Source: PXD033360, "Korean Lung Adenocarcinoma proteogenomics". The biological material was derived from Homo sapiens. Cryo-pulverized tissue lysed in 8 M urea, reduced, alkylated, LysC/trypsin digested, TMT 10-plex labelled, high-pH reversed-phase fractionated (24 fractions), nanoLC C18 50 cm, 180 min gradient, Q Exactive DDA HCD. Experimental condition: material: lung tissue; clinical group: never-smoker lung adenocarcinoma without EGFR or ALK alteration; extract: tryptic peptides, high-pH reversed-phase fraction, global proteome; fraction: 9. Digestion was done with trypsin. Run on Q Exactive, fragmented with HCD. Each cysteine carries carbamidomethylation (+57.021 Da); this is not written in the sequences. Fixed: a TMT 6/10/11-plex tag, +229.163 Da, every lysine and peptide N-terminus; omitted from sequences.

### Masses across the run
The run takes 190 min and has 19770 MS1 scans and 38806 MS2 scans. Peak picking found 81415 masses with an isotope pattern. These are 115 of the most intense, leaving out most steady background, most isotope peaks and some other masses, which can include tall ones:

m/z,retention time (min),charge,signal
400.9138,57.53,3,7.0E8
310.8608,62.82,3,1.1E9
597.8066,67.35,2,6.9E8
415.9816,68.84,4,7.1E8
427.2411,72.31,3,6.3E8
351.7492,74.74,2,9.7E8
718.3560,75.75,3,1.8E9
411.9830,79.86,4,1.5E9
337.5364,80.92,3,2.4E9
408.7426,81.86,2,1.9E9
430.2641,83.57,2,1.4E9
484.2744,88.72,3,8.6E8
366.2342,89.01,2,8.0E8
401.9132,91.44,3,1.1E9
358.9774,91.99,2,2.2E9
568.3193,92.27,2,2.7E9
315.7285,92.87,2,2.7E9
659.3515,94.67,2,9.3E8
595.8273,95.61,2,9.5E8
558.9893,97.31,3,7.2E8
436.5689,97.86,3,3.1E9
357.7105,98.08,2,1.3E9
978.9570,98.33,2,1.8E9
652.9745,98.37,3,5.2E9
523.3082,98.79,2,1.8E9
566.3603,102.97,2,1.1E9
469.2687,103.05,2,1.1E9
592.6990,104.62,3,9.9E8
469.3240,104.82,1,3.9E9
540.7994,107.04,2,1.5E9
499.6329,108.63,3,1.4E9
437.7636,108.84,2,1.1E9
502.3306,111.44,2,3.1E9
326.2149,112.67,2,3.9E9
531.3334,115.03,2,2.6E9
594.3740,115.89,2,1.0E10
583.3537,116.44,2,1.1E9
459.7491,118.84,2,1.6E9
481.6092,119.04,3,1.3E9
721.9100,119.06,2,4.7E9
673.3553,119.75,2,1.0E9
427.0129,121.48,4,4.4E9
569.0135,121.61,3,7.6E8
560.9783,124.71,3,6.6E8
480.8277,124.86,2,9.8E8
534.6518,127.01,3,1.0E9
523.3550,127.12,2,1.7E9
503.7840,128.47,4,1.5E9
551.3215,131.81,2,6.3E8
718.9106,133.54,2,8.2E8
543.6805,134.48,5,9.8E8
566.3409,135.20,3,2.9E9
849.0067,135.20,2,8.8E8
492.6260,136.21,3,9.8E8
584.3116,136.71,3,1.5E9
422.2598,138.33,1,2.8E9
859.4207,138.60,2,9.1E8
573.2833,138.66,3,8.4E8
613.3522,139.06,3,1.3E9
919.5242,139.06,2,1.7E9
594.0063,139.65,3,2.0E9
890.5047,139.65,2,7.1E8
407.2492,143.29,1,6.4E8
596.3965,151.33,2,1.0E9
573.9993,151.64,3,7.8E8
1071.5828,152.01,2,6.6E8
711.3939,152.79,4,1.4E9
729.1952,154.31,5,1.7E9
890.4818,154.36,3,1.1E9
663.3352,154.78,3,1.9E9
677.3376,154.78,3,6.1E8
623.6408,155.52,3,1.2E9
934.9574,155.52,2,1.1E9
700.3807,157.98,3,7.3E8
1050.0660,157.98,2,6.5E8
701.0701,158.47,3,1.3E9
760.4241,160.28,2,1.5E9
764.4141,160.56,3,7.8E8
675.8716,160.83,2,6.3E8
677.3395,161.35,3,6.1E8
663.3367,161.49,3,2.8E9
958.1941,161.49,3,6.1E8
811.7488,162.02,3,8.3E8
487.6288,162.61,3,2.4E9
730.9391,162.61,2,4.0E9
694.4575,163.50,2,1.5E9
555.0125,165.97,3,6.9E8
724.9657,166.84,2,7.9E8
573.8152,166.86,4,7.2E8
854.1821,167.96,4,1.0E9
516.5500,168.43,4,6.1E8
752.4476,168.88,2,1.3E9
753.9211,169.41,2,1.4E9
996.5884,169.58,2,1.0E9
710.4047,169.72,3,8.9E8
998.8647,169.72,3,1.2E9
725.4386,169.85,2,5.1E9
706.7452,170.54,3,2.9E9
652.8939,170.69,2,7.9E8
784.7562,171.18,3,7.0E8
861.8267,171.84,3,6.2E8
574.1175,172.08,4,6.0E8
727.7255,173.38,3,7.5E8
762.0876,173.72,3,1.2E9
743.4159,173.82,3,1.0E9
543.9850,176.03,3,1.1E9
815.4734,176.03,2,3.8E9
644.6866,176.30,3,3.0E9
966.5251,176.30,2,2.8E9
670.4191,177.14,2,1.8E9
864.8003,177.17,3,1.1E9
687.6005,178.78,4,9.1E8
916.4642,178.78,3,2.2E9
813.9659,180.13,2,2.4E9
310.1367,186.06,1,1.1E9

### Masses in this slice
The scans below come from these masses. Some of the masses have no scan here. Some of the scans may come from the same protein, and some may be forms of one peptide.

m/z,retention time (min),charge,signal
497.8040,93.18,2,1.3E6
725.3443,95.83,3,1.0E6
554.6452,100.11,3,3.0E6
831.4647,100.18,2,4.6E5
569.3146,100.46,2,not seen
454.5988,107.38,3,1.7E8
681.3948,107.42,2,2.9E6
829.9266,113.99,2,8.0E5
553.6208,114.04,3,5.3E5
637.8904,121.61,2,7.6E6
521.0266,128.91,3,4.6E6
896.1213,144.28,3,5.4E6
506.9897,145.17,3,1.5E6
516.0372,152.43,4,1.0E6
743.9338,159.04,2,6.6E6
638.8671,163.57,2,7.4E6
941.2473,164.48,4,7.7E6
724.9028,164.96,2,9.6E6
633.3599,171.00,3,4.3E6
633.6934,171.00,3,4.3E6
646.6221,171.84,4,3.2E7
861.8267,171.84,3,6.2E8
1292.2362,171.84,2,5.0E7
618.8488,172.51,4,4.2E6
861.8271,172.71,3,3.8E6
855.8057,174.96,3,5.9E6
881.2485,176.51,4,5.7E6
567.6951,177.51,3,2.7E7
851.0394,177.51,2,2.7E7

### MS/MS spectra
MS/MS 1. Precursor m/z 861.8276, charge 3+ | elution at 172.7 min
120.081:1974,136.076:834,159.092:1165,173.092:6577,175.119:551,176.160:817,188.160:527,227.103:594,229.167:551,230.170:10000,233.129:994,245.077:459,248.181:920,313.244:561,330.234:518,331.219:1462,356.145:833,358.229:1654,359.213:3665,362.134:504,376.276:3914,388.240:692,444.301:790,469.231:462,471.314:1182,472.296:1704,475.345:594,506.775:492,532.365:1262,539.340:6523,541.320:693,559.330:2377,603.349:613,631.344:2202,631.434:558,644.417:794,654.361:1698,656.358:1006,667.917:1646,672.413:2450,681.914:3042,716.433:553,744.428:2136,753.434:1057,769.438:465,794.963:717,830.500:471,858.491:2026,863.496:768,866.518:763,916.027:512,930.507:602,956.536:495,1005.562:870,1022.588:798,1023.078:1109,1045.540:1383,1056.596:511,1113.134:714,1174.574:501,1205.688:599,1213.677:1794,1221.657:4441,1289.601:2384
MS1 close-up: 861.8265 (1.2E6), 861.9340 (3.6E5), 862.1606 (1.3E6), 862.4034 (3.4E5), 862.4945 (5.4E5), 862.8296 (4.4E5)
Peak identities: 376.276 = y1; 539.340 = y2; 654.361 = y3; 753.434 = y4; 866.518 = y5; 1221.657 = y8; 863.496 = y10++; 956.536 = y11++; 1056.596 = y13++; 1113.134 = y14++; 359.213 = b1; 472.296 = b2; 559.330 = b3; 672.413 = b4; 858.491 = b5; 1005.562 = b6; 681.914 = b7++; 794.963 = b9++; 916.027 = b11++; 1023.078 = b13++; 541.320 = b3-H2O; 331.219 = a1; 444.301 = a2; 644.417 = a4; 830.500 = a5; 227.103 = int PE; 356.145 = int PEE; 469.231 = int PEEL; 120.081 = F immonium; 136.076 = Y immonium; 159.092 = W immonium; 230.170 = cleaved tag
Sequence: EISLWFKPEELVDYK
Posterior probability: 99%

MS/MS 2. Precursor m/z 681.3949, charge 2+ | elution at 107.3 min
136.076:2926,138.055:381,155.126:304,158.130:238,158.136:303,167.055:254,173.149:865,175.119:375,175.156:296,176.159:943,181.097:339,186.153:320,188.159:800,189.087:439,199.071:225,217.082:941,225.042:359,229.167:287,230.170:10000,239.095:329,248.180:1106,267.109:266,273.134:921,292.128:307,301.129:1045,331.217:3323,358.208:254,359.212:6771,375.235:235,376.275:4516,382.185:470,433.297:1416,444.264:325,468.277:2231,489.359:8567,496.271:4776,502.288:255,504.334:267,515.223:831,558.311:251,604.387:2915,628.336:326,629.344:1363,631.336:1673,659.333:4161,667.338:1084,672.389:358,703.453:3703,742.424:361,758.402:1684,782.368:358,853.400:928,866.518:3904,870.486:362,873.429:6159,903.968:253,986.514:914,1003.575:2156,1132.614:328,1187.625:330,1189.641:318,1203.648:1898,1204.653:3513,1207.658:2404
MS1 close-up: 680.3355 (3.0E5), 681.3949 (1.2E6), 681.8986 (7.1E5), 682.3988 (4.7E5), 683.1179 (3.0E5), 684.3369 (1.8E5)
Peak identities: 376.275 = y1; 489.359 = y2; 604.387 = y3; 703.453 = y4; 866.518 = y5; 1003.575 = y6; 502.288 = y6++; 359.212 = b1; 496.271 = b2; 659.333 = b3; 758.402 = b4; 873.429 = b5; 986.514 = b6; 331.217 = a1; 468.277 = a2; 631.336 = a3; 672.389 = precursor-H2O++; 273.134 = int HY-CO; 301.129 = int HY; 515.223 = int HYVD; 136.076 = Y immonium; 230.170 = cleaved tag
Sequence: EHYVDLK
Posterior probability: 99%

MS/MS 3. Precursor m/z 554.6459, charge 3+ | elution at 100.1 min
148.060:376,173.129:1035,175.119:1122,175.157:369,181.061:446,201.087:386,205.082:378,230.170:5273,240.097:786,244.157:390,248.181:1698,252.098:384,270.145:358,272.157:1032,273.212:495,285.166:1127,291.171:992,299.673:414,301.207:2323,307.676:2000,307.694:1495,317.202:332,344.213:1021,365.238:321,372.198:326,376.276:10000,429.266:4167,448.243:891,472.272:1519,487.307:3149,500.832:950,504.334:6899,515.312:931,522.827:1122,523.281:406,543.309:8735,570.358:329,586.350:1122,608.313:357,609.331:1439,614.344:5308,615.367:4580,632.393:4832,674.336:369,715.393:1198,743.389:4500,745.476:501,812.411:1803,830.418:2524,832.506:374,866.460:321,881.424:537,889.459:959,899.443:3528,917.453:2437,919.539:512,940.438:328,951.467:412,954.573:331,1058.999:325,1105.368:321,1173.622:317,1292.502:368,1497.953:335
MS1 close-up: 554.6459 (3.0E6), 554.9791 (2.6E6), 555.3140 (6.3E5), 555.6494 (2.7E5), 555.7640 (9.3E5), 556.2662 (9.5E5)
Peak identities: 376.276 = y1; 504.334 = y2; 632.393 = y3; 745.476 = y4; 832.506 = y5; 919.539 = y6; 301.207 = b1; 429.266 = b2; 543.309 = b3; 614.344 = b4; 743.389 = b5; 830.418 = b6; 917.453 = b7; 487.307 = y2-NH3; 244.157 = y2-NH3++; 615.367 = y3-NH3; 812.411 = b6-H2O; 899.443 = b7-H2O; 273.212 = a1; 515.312 = a3; 586.350 = a4; 715.393 = a5; 889.459 = a7; 201.087 = int AE; 230.170 = cleaved tag
Sequence: AQNAESSLQQK
Posterior probability: 99%

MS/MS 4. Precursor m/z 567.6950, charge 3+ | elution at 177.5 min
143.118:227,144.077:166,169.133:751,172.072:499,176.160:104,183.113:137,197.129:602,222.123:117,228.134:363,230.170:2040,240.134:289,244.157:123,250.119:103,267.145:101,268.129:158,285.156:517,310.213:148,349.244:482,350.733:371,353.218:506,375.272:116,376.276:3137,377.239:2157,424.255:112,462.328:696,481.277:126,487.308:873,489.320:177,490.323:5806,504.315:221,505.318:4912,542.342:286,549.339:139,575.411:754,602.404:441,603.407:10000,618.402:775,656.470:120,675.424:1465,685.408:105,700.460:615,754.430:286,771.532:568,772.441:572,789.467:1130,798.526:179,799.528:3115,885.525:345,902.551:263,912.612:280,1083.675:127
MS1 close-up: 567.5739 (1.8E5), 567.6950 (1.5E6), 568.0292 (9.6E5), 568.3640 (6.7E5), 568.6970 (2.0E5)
Peak identities: 376.276 = y1; 505.318 = y2; 618.402 = y3; 675.424 = y4; 789.467 = y5; 902.551 = y6; 377.239 = b1; 490.323 = b2; 603.407 = b3; 700.460 = b4; 799.528 = b5; 912.612 = b6; 1083.675 = b8; 487.308 = y2-H2O; 244.157 = y2-H2O++; 772.441 = y5-NH3; 885.525 = y6-NH3; 349.244 = a1; 462.328 = a2; 575.411 = a3; 771.532 = a5; 144.077 = int NG-CO; 169.133 = int PV-CO; 172.072 = int NG; 197.129 = int PV; 228.134 = int LN; 285.156 = int LNG; 310.213 = int IPV; 424.255 = int PVLN; 481.277 = int PVLNG; 230.170 = cleaved tag
Sequence: FLIPVLNGLEK
Posterior probability: 99%

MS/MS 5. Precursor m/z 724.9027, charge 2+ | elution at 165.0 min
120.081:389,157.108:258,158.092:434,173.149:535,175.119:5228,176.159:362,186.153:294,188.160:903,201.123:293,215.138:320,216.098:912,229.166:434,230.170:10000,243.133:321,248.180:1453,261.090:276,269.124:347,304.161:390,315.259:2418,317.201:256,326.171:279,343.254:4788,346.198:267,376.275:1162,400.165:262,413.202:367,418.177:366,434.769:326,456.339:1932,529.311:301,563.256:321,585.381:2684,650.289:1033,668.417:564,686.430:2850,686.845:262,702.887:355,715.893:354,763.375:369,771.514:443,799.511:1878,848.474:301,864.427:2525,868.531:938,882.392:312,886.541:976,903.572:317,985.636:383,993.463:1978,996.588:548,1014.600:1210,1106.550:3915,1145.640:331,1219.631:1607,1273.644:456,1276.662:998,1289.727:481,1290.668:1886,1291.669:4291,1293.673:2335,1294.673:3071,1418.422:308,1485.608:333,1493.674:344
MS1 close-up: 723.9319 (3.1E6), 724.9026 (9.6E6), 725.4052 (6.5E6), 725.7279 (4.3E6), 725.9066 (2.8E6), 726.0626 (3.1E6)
Peak identities: 175.119 = y1; 304.161 = y2; 563.256 = y4; 650.289 = y5; 763.375 = y6; 864.427 = y7; 993.463 = y8; 1106.550 = y9; 343.254 = b1; 456.339 = b2; 585.381 = b3; 686.430 = b4; 799.511 = b5; 886.541 = b6; 1014.600 = b7; 1145.640 = b8; 157.108 = y1-H2O; 158.092 = y1-NH3; 418.177 = y3-NH3; 668.417 = b4-H2O; 868.531 = b6-H2O; 996.588 = b7-H2O; 315.259 = a1; 771.514 = a5; 715.893 = precursor-H2O++; 201.123 = int LS; 215.138 = int TL; 216.098 = int SQ; 243.133 = int LE; 261.090 = int ME; 230.170 = cleaved tag
Sequence: LLETLSQMER
Posterior probability: 99%

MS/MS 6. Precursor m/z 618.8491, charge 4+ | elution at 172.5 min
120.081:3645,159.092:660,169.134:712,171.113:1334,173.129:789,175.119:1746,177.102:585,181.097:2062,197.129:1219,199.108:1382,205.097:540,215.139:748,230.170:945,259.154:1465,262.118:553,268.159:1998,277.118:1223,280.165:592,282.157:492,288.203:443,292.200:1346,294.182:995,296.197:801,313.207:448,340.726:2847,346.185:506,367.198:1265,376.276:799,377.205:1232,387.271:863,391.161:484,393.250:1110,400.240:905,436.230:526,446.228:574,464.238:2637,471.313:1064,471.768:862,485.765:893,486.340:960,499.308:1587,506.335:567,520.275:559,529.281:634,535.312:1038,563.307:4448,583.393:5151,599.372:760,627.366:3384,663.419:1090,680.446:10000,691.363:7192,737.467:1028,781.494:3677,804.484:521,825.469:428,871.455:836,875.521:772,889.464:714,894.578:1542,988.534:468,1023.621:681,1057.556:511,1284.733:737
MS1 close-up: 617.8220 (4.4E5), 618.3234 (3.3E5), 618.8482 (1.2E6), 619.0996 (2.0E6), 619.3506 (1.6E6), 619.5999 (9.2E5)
Peak identities: 175.119 = y1; 288.203 = y2; 387.271 = y3; 486.340 = y4; 583.393 = y5; 292.200 = y5++; 680.446 = y6; 340.726 = y6++; 781.494 = y7; 894.578 = y8; 1023.621 = y9; 1284.733 = y12; 377.205 = b1; 464.238 = b2; 563.307 = b3; 691.363 = b4; 889.464 = b6; 988.534 = b7; 663.419 = y6-NH3; 400.240 = b2-CH4SO; 446.228 = b2-H2O; 499.308 = b3-CH4SO; 627.366 = b4-CH4SO; 825.469 = b6-CH4SO; 871.455 = b6-H2O; 1057.556 = b8-H2O; 535.312 = a3; 169.134 = int PV-CO; 171.113 = int LG; 177.102 = int GF-CO; 181.097 = int PT-H2O; 197.129 = int PV; 199.108 = int PT; 205.097 = int GF; 215.139 = int IT; 262.118 = int GGF; 277.118 = int FE; 294.182 = int PPV; 296.197 = int PVV; 391.161 = int GGFE; 393.250 = int PPVV; 506.335 = int PPVVL; 120.081 = F immonium; 230.170 = cleaved tag
Sequence: M[+15.9949]SVQPTVSLGGFEITPPVVLR
Posterior probability: 99%

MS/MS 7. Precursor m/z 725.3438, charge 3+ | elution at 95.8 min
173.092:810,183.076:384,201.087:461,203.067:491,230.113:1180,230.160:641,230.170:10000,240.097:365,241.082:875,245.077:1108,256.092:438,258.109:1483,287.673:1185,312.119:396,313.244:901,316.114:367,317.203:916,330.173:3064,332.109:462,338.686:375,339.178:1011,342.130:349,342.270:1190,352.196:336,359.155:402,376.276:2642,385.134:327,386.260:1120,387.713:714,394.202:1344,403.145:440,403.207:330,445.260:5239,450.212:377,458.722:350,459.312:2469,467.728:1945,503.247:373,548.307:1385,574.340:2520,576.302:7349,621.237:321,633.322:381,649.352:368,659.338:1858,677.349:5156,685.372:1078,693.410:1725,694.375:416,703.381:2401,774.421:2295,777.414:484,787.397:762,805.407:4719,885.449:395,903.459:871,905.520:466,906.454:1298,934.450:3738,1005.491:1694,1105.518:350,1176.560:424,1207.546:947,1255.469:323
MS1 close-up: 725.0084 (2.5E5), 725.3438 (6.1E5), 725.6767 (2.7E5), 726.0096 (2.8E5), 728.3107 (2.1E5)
Peak identities: 376.276 = y1; 317.203 = b1; 445.260 = b2; 576.302 = b3; 677.349 = b4; 805.407 = b5; 934.450 = b6; 1005.491 = b7; 1207.546 = b9; 459.312 = y2-CH4SO; 574.340 = y3-CH4SO; 703.381 = y4-CH4SO; 774.421 = y5-CH4SO; 903.459 = y6-CH4SO; 1105.518 = y8-CH4SO; 1176.560 = y9-CH4SO; 659.338 = b4-H2O; 787.397 = b5-H2O; 548.307 = a3; 649.352 = a4; 777.414 = a5; 906.454 = a6; 173.092 = int EA-CO; 183.076 = int EA-H2O; 201.087 = int EA; 203.067 = int SD; 230.113 = int TQ; 240.097 = int QE-H2O; 245.077 = int DE; 258.109 = int QE; 316.114 = int DEA; 332.109 = int SDE; 359.155 = int TQE; 403.145 = int EASD; 230.170 = cleaved tag
Sequence: SQMTQEASDEAEDM[+15.9949]K
Posterior probability: 90%

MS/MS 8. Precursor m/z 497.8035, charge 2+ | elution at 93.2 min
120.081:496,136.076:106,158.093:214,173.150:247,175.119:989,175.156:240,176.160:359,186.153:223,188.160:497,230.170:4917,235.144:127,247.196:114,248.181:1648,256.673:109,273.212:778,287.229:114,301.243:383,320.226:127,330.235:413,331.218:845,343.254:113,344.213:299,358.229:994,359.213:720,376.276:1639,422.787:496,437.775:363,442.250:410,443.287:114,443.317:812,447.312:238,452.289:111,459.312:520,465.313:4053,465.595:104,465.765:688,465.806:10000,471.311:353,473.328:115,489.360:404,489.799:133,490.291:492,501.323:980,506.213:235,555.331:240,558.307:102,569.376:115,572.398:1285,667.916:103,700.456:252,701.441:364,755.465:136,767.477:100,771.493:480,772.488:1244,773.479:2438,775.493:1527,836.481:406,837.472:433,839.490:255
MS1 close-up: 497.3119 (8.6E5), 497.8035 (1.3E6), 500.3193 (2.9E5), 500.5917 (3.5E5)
Peak identities: none
Sequence: unknown

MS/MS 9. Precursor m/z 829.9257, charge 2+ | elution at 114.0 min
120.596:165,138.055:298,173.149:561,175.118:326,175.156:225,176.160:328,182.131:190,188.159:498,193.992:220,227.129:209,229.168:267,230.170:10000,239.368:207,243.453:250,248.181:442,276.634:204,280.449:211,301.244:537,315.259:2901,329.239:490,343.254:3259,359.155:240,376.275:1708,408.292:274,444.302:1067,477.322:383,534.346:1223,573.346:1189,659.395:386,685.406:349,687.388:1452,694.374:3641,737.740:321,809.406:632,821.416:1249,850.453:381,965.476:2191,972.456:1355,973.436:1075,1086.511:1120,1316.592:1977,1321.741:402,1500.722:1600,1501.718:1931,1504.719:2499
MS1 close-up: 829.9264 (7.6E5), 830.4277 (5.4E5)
Peak identities: 376.275 = y1; 477.322 = y2; 534.346 = y3; 694.374 = y4; 809.406 = y5; 972.456 = y6; 1086.511 = y7; 1316.592 = y9; 343.254 = b1; 444.302 = b2; 573.346 = b3; 687.388 = b4; 850.453 = b5; 965.476 = b6; 315.259 = a1; 659.395 = a4; 821.416 = precursor-NH3++; 230.170 = cleaved tag
Sequence: ITENYDCGTK
Posterior probability: 99%

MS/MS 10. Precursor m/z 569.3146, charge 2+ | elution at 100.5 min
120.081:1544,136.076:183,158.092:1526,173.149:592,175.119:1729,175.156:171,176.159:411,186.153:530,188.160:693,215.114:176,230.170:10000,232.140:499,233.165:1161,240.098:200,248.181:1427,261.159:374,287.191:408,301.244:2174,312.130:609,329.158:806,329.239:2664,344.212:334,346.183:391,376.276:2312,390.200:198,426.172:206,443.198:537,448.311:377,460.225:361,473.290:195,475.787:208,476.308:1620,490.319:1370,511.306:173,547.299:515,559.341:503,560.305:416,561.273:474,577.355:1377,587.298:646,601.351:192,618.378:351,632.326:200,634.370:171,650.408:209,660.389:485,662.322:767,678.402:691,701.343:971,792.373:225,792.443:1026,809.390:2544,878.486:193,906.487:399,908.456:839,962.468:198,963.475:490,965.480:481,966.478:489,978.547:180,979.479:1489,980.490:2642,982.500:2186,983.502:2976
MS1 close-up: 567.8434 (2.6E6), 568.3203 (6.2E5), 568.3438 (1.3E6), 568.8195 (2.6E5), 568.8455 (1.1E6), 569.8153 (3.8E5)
Peak identities: 175.119 = y1; 232.140 = y2; 346.183 = y3; 460.225 = y4; 561.273 = y5; 662.322 = y6; 809.390 = y7; 329.239 = b1; 476.308 = b2; 577.355 = b3; 678.402 = b4; 792.443 = b5; 906.487 = b6; 158.092 = y1-NH3; 215.114 = y2-NH3; 329.158 = y3-NH3; 443.198 = y4-NH3; 559.341 = b3-H2O; 660.389 = b4-H2O; 301.244 = a1; 448.311 = a2; 650.408 = a4; 560.305 = precursor-H2O++; 120.081 = F immonium; 230.170 = cleaved tag
Sequence: VFTTNNGR
Posterior probability: 99%

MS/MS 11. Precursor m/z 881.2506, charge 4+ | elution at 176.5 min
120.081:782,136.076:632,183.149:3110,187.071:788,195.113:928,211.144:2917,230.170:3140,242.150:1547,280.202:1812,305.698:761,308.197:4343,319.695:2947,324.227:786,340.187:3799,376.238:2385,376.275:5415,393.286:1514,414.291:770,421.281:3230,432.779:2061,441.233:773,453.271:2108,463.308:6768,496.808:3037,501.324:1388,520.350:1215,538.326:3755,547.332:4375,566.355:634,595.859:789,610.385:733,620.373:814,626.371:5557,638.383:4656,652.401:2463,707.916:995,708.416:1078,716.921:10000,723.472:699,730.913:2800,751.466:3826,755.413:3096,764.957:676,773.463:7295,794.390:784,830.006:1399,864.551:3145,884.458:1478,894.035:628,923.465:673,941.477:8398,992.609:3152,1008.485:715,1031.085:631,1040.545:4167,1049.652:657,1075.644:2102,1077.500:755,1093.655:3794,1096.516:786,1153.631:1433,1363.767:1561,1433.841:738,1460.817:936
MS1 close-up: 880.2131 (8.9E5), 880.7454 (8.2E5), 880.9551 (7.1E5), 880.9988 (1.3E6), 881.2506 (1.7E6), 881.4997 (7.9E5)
Peak identities: 376.275 = y1; 463.308 = y2; 626.371 = y3; 755.413 = y4; 884.458 = y5; 941.477 = y6; 1040.545 = y7; 1153.631 = y8; 1363.767 = y10; 1460.817 = y11; 730.913 = y11++; 414.291 = b2; 501.324 = b3; 638.383 = b4; 319.695 = b4++; 751.466 = b5; 376.238 = b5++; 864.551 = b6; 432.779 = b6++; 992.609 = b7; 496.808 = b7++; 1093.655 = b8; 547.332 = b8++; 595.859 = b9++; 652.401 = b10++; 716.921 = b11++; 773.463 = b12++; 830.006 = b13++; 894.035 = b14++; 923.465 = y6-H2O; 620.373 = b4-H2O; 1075.644 = b8-H2O; 538.326 = b8-H2O++; 707.916 = b11-H2O++; 764.957 = b12-NH3++; 610.385 = a4; 723.472 = a5; 183.149 = int PI-CO; 187.071 = int AD; 195.113 = int PP; 211.144 = int PI; 242.150 = int LQ; 308.197 = int PPI; 324.227 = int PII; 340.187 = int PIE; 421.281 = int PPII; 441.233 = int TPIE; 453.271 = int PIEI; 520.350 = int PPIIV; 566.355 = int PIEII; 136.076 = Y immonium; 230.170 = cleaved tag; 708.416 = b11-H2O++ isotope
Sequence: ALSHILQTPIEIIQADSPPIIVGEEYSK at M+2
Posterior probability: 99%

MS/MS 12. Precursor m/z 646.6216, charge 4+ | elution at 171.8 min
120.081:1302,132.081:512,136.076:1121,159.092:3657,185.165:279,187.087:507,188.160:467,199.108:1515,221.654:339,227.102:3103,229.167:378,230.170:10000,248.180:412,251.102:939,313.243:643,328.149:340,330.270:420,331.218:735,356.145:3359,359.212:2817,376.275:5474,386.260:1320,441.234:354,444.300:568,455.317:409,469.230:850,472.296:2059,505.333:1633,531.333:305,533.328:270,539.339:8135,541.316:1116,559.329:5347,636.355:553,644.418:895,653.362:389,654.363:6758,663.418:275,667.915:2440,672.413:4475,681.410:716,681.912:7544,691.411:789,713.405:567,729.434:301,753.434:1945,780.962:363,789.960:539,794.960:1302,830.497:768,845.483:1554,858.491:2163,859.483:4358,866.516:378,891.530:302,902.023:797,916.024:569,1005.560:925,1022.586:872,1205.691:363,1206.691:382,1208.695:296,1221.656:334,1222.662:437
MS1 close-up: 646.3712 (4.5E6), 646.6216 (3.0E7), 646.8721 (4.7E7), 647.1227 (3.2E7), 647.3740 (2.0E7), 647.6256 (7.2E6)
Same neutral mass as scan 1, in a different charge state. Recurring here: scan 1's b9++, b11++, y1, y2, y3, y4, y5 and y8.
Peak identities: 376.275 = y1; 539.339 = y2; 654.363 = y3; 753.434 = y4; 866.516 = y5; 1221.656 = y8; 789.960 = y9++; 359.212 = b1; 472.296 = b2; 559.329 = b3; 672.413 = b4; 858.491 = b5; 1005.560 = b6; 681.912 = b7++; 794.960 = b9++; 859.483 = b10++; 916.024 = b11++; 636.355 = y3-H2O; 780.962 = y9-H2O++; 541.316 = b3-H2O; 331.218 = a1; 444.300 = a2; 531.333 = a3; 644.418 = a4; 830.497 = a5; 199.108 = int PE-CO; 227.102 = int PE; 356.145 = int PEE; 455.317 = int KP; 469.230 = int PEEL; 505.333 = int FK; 691.411 = int WFK; 713.405 = int KPEE; 120.081 = F immonium; 136.076 = Y immonium; 159.092 = W immonium; 230.170 = cleaved tag; 1222.662 = y8 isotope
Sequence: EISLWFKPEELVDYK
Posterior probability: 99%

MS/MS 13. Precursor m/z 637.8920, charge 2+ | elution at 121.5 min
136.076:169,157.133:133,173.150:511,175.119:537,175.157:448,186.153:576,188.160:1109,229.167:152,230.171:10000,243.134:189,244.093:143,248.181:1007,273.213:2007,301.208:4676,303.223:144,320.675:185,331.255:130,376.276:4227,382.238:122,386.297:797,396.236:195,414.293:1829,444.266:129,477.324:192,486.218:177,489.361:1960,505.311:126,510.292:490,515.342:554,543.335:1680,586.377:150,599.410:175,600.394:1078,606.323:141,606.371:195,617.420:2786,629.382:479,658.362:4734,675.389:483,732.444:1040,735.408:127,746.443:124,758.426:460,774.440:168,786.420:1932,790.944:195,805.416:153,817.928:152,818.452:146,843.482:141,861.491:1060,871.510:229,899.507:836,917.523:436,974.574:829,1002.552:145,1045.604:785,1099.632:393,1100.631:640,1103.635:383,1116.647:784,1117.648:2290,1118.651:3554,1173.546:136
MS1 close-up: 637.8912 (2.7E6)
Peak identities: 376.276 = y1; 489.361 = y2; 617.420 = y3; 732.444 = y4; 861.491 = y5; 974.574 = y6; 301.208 = b1; 414.293 = b2; 543.335 = b3; 658.362 = b4; 786.420 = b5; 899.507 = b6; 599.410 = y3-H2O; 600.394 = y3-NH3; 843.482 = y5-H2O; 273.213 = a1; 386.297 = a2; 515.342 = a3; 758.426 = a5; 871.510 = a6; 629.382 = precursor-NH3++; 243.134 = int IE; 244.093 = int DQ; 486.218 = int IEDQ; 230.171 = cleaved tag
Sequence: AIEDQLK
Posterior probability: 99%

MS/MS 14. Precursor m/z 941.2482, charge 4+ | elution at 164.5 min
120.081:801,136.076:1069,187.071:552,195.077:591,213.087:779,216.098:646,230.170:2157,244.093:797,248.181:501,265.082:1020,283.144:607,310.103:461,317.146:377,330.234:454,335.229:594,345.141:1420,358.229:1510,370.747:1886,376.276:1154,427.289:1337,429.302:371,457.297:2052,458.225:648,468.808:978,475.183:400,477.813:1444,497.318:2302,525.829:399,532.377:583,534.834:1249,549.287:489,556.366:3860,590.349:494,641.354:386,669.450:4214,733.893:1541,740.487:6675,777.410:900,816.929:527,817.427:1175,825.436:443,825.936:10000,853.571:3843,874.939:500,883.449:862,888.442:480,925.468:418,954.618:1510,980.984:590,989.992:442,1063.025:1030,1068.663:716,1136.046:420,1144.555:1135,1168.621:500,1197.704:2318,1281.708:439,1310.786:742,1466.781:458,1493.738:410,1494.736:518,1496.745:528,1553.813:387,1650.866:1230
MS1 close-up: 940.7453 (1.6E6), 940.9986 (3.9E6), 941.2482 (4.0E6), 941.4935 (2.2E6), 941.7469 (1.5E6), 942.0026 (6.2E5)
Peak identities: 376.276 = y1; 532.377 = y2; 1168.621 = y7; 1281.708 = y8; 641.354 = y8++; 1466.781 = y10; 733.893 = y10++; 1553.813 = y11; 777.410 = y11++; 1650.866 = y12; 825.936 = y12++; 883.449 = y13++; 358.229 = b1; 457.297 = b2; 556.366 = b3; 669.450 = b4; 740.487 = b5; 853.571 = b6; 954.618 = b7; 1068.663 = b9; 1197.704 = b10; 1310.786 = b11; 816.929 = y12-H2O++; 817.427 = y12-NH3++; 874.939 = y13-NH3++; 330.234 = a1; 429.302 = a2; 187.071 = int GE; 213.087 = int DP; 216.098 = int TGG; 244.093 = int NE; 345.141 = int TGGE; 120.081 = F immonium; 136.076 = Y immonium; 230.170 = cleaved tag
Sequence: QVVIALTGGELVYFEM[+15.9949]DPSGQLNEYTERK at M+1
Posterior probability: 99%

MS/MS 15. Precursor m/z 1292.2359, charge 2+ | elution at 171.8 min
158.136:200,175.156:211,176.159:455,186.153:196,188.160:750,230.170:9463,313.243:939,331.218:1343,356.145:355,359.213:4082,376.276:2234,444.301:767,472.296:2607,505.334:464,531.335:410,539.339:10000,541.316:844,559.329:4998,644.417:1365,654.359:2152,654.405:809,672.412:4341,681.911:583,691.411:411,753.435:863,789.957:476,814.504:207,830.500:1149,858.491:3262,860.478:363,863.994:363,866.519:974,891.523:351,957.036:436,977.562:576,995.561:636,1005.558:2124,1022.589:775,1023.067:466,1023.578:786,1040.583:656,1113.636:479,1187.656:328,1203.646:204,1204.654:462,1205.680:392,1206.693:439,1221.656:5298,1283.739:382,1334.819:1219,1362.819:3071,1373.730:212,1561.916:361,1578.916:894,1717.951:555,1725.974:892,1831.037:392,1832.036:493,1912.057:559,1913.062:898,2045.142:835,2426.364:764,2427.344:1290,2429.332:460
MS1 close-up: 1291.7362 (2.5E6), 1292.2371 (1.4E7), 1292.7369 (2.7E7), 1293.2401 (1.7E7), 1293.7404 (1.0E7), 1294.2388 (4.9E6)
Same neutral mass as scan 12, at another charge and at about the same time. Recurring here: scan 12's b7++, y1, y2, y3, y4, y5, y8 and y9++.
Peak identities: 376.276 = y1; 539.339 = y2; 654.359 = y3; 753.435 = y4; 866.519 = y5; 995.561 = y6; 1221.656 = y8; 1578.916 = y9; 789.957 = y9++; 1725.974 = y10; 1912.057 = y11; 359.213 = b1; 472.296 = b2; 559.329 = b3; 672.412 = b4; 858.491 = b5; 1005.558 = b6; 1362.819 = b7; 681.911 = b7++; 1717.951 = b10; 1831.037 = b11; 2045.142 = b13; 1023.067 = b13++; 1203.646 = y8-H2O; 541.316 = b3-H2O; 654.405 = b4-H2O; 957.036 = b12-NH3++; 331.218 = a1; 444.301 = a2; 531.335 = a3; 644.417 = a4; 830.500 = a5; 977.562 = a6; 1334.819 = a7; 356.145 = int PEE; 505.334 = int FK; 691.411 = int WFK; 230.170 = cleaved tag; 1023.578 = b13++ isotope; 1832.036 = b11 isotope; 1913.062 = y11 isotope
Sequence: EISLWFKPEELVDYK
Posterior probability: 99%

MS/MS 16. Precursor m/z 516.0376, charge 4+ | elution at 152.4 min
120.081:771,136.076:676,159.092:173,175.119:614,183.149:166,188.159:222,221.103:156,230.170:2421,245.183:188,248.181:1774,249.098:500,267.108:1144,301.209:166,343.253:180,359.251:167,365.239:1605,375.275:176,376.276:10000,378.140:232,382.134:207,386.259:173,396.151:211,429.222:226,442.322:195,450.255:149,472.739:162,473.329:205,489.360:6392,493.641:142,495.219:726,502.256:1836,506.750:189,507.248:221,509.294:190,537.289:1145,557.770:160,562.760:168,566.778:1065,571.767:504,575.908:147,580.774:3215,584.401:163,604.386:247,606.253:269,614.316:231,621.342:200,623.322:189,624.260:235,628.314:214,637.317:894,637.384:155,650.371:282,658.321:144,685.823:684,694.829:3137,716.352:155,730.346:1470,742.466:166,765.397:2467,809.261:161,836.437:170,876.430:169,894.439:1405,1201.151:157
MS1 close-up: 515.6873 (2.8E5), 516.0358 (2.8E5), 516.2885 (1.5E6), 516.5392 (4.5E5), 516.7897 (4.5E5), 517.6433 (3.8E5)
Peak identities: 376.276 = y1; 489.360 = y2; 245.183 = y2++; 537.289 = b3; 650.371 = b4; 765.397 = b5; 894.439 = b6; 580.774 = b8++; 637.317 = b9++; 694.829 = b10++; 730.346 = b11++; 359.251 = y1-NH3; 876.430 = b6-H2O; 507.248 = b7-H2O++; 571.767 = b8-H2O++; 628.314 = b9-H2O++; 685.823 = b10-H2O++; 509.294 = a3; 249.098 = int EH-H2O; 267.108 = int EH; 378.140 = int EHE-H2O; 382.134 = int DEH; 396.151 = int EHE; 495.219 = int IDEH; 136.076 = Y immonium; 230.170 = cleaved tag
Sequence: SGYIDEHELDALLK
Posterior probability: 99%

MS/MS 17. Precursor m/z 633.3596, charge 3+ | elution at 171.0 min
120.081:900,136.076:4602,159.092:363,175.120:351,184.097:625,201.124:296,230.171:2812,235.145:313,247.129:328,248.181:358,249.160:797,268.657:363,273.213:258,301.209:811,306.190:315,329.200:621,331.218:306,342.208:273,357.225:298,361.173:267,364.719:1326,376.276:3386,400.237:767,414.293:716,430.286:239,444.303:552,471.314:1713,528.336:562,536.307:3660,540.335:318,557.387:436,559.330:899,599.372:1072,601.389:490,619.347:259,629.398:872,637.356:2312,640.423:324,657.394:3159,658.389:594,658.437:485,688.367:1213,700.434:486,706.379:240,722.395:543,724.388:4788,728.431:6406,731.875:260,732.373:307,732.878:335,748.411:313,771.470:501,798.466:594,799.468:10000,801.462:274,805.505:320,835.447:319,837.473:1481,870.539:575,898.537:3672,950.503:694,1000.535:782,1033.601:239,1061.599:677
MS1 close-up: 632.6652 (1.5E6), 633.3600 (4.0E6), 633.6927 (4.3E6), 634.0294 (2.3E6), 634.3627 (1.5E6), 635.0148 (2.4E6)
Peak identities: 376.276 = y1; 536.307 = y2; 268.657 = y2++; 637.356 = y3; 724.388 = y4; 837.473 = y5; 1000.535 = y6; 301.209 = b1; 414.293 = b2; 471.314 = b3; 657.394 = b4; 728.431 = b5; 799.468 = b6; 898.537 = b7; 1061.599 = b8; 619.347 = y3-H2O; 706.379 = y4-H2O; 273.213 = a1; 629.398 = a4; 700.434 = a5; 771.470 = a6; 870.539 = a7; 1033.601 = a8; 201.124 = int LS; 136.076 = Y immonium; 159.092 = W immonium; 230.171 = cleaved tag
Sequence: ALGWAAVYLSTCK
Posterior probability: 99%
Probable second peptide in the scan: SLEYLDLSFNQIAR (3+, m/z 633.35): 175.120 = y1; 430.286 = b2; 559.330 = b3; 722.395 = b4; 748.411 = y6; 835.447 = y7; 950.503 = b6

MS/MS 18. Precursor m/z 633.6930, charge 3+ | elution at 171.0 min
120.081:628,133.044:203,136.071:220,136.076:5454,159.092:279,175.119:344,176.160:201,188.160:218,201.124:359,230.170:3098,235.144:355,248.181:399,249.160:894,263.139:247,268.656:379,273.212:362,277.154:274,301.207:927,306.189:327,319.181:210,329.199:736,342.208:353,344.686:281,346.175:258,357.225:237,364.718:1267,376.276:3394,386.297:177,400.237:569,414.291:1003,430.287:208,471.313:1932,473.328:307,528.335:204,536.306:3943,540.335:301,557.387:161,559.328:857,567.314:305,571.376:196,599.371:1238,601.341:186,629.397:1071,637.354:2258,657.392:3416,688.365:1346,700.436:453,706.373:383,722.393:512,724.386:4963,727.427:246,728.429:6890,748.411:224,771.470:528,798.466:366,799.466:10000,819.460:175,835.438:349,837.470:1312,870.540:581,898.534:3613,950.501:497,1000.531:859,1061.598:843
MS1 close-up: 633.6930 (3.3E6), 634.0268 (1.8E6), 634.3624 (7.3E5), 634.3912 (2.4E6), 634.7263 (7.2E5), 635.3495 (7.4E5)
Peak identities: 376.276 = y1; 536.306 = y2; 268.656 = y2++; 637.354 = y3; 319.181 = y3++; 724.386 = y4; 837.470 = y5; 1000.531 = y6; 301.207 = b1; 414.291 = b2; 471.313 = b3; 657.392 = b4; 728.429 = b5; 799.466 = b6; 898.534 = b7; 1061.598 = b8; 706.373 = y4-H2O; 819.460 = y5-H2O; 273.212 = a1; 386.297 = a2; 629.397 = a4; 700.436 = a5; 771.470 = a6; 870.540 = a7; 201.124 = int LS; 235.144 = int VY-CO; 249.160 = int YL-CO; 263.139 = int VY; 277.154 = int YL; 133.044 = C(cam) immonium; 136.076 = Y immonium; 159.092 = W immonium; 230.170 = cleaved tag
Sequence: ALGWAAVYLSTCK at M+1
Posterior probability: 99%

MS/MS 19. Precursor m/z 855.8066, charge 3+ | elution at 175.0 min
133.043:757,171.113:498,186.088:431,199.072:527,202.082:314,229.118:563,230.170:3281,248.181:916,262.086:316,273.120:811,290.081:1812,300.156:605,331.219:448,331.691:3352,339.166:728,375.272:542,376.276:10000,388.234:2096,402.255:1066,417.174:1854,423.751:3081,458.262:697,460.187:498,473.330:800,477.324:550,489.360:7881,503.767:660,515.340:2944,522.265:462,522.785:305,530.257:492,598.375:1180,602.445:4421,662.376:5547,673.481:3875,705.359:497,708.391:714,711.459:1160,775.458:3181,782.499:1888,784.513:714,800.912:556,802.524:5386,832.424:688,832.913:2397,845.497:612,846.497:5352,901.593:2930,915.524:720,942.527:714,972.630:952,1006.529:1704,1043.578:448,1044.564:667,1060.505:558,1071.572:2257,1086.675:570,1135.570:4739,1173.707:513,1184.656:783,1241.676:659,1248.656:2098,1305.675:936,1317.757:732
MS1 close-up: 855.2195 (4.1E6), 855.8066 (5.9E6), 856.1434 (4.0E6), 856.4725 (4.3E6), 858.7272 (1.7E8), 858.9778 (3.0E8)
Peak identities: 376.276 = y1; 489.360 = y2; 602.445 = y3; 673.481 = y4; 802.524 = y5; 901.593 = y6; 972.630 = y7; 1086.675 = y8; 1173.707 = y9; 1317.757 = y11; 331.219 = b1; 402.255 = b2; 515.340 = b3; 662.376 = b4; 775.458 = b5; 846.497 = b6; 1006.529 = b7; 1135.570 = b8; 1248.656 = b9; 1305.675 = b10; 784.513 = y5-H2O; 598.375 = b4-CH4SO; 711.459 = b5-CH4SO; 782.499 = b6-CH4SO; 942.527 = b7-CH4SO; 1071.572 = b8-CH4SO; 1184.656 = b9-CH4SO; 1241.676 = b10-CH4SO; 171.113 = int IG; 186.088 = int NA; 202.082 = int SN; 229.118 = int VE; 262.086 = int CE-CO; 273.120 = int SNA; 290.081 = int CE; 300.156 = int EIG; 460.187 = int CEIG; 133.043 = C(cam) immonium; 230.170 = cleaved tag
Sequence: TALM[+15.9949]LACEIGSSNAVEALIK
Posterior probability: 99%

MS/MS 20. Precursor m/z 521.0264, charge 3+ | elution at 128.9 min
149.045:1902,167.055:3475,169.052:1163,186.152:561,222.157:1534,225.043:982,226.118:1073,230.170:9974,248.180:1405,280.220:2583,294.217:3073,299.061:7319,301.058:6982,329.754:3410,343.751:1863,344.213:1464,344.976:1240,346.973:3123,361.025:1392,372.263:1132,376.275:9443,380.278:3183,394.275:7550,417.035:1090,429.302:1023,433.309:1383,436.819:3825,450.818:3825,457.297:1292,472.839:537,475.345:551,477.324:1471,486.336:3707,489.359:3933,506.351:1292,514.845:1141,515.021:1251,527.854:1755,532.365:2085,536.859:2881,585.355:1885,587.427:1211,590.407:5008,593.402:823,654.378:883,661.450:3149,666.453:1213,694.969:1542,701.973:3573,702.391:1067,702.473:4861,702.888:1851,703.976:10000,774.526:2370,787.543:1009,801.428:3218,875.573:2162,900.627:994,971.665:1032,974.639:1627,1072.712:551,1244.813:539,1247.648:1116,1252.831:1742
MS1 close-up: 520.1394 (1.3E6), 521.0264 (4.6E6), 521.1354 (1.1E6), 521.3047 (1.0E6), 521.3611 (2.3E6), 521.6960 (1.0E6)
Peak identities: 376.275 = y1; 489.359 = y2; 590.407 = y3; 661.450 = y4; 774.526 = y5; 875.573 = y6; 974.639 = y7; 587.427 = b1; 294.217 = b1++; 343.751 = b2++; 787.543 = b3; 394.275 = b3++; 900.627 = b4; 450.818 = b4++; 971.665 = b5; 486.336 = b5++; 1072.712 = b6; 536.859 = b6++; 593.402 = b7++; 527.854 = b6-H2O++; 515.021 = precursor-H2O+++; 230.170 = cleaved tag
Sequence: KVTLATLK
Posterior probability: 99%

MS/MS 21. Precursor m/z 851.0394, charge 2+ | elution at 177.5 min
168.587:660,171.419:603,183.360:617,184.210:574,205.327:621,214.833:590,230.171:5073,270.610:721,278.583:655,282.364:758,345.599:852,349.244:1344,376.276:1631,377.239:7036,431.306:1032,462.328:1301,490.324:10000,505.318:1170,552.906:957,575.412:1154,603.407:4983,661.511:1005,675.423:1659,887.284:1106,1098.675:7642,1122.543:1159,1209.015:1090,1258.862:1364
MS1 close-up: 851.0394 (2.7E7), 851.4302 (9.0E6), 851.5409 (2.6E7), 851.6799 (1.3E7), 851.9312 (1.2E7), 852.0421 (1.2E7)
Same neutral mass as scan 4, at another charge and at about the same time. Shared peaks include scan 4's b1, b2, b3, y1, y2 and y4.
Peak identities: 376.276 = y1; 505.318 = y2; 675.423 = y4; 1098.675 = y8; 377.239 = b1; 490.324 = b2; 603.407 = b3; 349.244 = a1; 462.328 = a2; 575.412 = a3; 230.171 = cleaved tag
Sequence: FLIPVLNGLEK
Posterior probability: 99%

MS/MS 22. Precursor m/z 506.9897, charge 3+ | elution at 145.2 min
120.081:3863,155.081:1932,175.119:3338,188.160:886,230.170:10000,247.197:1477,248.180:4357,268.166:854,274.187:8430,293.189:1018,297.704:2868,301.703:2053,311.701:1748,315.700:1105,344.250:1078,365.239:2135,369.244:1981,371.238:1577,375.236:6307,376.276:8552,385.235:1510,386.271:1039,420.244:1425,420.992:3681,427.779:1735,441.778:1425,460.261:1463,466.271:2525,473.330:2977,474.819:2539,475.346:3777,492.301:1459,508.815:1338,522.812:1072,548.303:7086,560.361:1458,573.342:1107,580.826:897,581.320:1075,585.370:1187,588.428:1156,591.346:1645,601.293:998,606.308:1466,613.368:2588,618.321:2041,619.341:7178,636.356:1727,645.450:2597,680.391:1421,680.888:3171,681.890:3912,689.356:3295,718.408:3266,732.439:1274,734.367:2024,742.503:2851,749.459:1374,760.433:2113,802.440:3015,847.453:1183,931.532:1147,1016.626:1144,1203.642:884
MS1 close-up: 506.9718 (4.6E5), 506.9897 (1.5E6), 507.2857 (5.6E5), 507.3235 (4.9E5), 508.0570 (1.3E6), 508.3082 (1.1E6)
Peak identities: 376.276 = y1; 475.346 = y2; 588.428 = y3; 645.450 = y4; 742.503 = y5; 386.271 = b1; 315.700 = b3++; 931.532 = b6; 466.271 = b6++; 522.812 = b7++; 613.368 = b3-NH3; 760.433 = b4-NH3; 268.166 = int PGL; 120.081 = F immonium; 230.170 = cleaved tag
Sequence: RPFFPGLVK
Posterior probability: 99%

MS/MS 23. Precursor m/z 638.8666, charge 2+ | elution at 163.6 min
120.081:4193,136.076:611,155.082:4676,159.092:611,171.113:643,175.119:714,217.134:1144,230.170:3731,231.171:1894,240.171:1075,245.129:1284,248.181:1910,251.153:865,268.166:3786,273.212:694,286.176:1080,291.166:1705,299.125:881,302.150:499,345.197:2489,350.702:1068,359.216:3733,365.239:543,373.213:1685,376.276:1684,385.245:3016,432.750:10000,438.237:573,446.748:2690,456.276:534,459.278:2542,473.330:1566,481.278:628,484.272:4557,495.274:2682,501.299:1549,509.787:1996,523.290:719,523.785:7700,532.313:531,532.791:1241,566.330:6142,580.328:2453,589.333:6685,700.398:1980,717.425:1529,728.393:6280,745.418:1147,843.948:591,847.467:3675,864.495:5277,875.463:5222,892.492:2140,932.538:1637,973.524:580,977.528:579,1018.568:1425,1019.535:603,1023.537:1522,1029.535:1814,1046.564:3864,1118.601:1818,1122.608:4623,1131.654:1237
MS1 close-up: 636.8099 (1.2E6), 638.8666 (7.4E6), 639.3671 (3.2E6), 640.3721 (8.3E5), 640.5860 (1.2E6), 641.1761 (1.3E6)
Peak identities: 231.171 = y2; 385.245 = y4; 532.313 = y5; 932.538 = y8; 345.197 = b1; 501.299 = b2; 745.418 = b4; 373.213 = b4++; 892.492 = b5; 446.748 = b5++; 495.274 = b6++; 1046.564 = b7; 523.785 = b7++; 580.328 = b8++; 484.272 = b2-NH3; 728.393 = b4-NH3; 875.463 = b5-NH3; 438.237 = b5-NH3++; 1029.535 = b7-NH3; 717.425 = a4; 864.495 = a5; 1018.568 = a7; 268.166 = int PGL; 302.150 = int FPG; 120.081 = F immonium; 230.170 = cleaved tag
Sequence: DRPFFPGLV
Posterior probability: 99%

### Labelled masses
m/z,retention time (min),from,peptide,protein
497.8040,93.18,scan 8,no label,-
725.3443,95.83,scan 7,SQMTQEASDEAEDM[+15.9949]K,RAI14
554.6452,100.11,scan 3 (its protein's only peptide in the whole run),AQNAESSLQQK,RUFY1 (rests on one peptide)
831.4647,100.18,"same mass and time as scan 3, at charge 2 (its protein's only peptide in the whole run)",AQNAESSLQQK,RUFY1 (rests on one peptide)
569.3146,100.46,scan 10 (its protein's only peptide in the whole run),VFTTNNGR,SAP18 (rests on one peptide)
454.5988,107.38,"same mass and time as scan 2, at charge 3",EHYVDLK,a variant or close relative of NME2
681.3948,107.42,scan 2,EHYVDLK,a variant or close relative of NME2
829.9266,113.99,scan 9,ITENYDCGTK,ABCF3
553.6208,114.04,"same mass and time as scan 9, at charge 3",ITENYDCGTK,ABCF3
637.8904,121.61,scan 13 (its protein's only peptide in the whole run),AIEDQLK,OTUD6B (rests on one peptide)
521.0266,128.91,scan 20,KVTLATLK,NPM1
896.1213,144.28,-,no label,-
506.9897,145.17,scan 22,RPFFPGLVK,NME2 (or a close relative)
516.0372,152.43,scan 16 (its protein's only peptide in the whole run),SGYIDEHELDALLK,CALB2 (rests on one peptide)
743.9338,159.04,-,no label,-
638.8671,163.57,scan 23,DRPFFPGLV,NME2 (or a close relative)
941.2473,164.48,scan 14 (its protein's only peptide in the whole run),QVVIALTGGELVYFEM[+15.9949]DPSGQLNEYTERK at M+1,SF3B3 (rests on one peptide)
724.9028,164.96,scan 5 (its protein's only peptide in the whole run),LLETLSQMER,TPCN1 (rests on one peptide)
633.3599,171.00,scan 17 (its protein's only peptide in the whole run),ALGWAAVYLSTCK,TAPBP (rests on one peptide)
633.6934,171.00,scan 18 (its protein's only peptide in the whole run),ALGWAAVYLSTCK at M+1,TAPBP (rests on one peptide)
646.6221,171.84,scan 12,EISLWFKPEELVDYK,NME2
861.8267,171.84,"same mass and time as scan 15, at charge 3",EISLWFKPEELVDYK,NME2
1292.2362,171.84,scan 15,EISLWFKPEELVDYK,NME2
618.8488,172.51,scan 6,M[+15.9949]SVQPTVSLGGFEITPPVVLR,NPM1
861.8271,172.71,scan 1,EISLWFKPEELVDYK,NME2
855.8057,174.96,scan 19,TALM[+15.9949]LACEIGSSNAVEALIK,RAI14
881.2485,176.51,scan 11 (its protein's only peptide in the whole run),ALSHILQTPIEIIQADSPPIIVGEEYSK at M+2,OTUD6B (rests on one peptide)
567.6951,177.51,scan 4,FLIPVLNGLEK,SYMPK
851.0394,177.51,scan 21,FLIPVLNGLEK,SYMPK

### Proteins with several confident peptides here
- Scans 1, 2, 12, 15, 22 and 23: 4 peptides of Nucleoside diphosphate kinase B (NME2, P22392) or of its close relatives.
- Scans 6 and 20: 2 peptides of Nucleophosmin (NPM1, P06748). These scans cover residues 73-101 of its 294 residues.
- Scans 7 and 19: 2 peptides of Ankycorbin (RAI14, Q9P0K7). These scans cover residues 187-206 and 617-631 of its 980 residues.
- Scans 11 and 13: 2 peptides of Deubiquitinase OTUD6B (OTUD6B, Q8N6M0). These scans cover residues 162-168 and 233-260 of its 293 residues.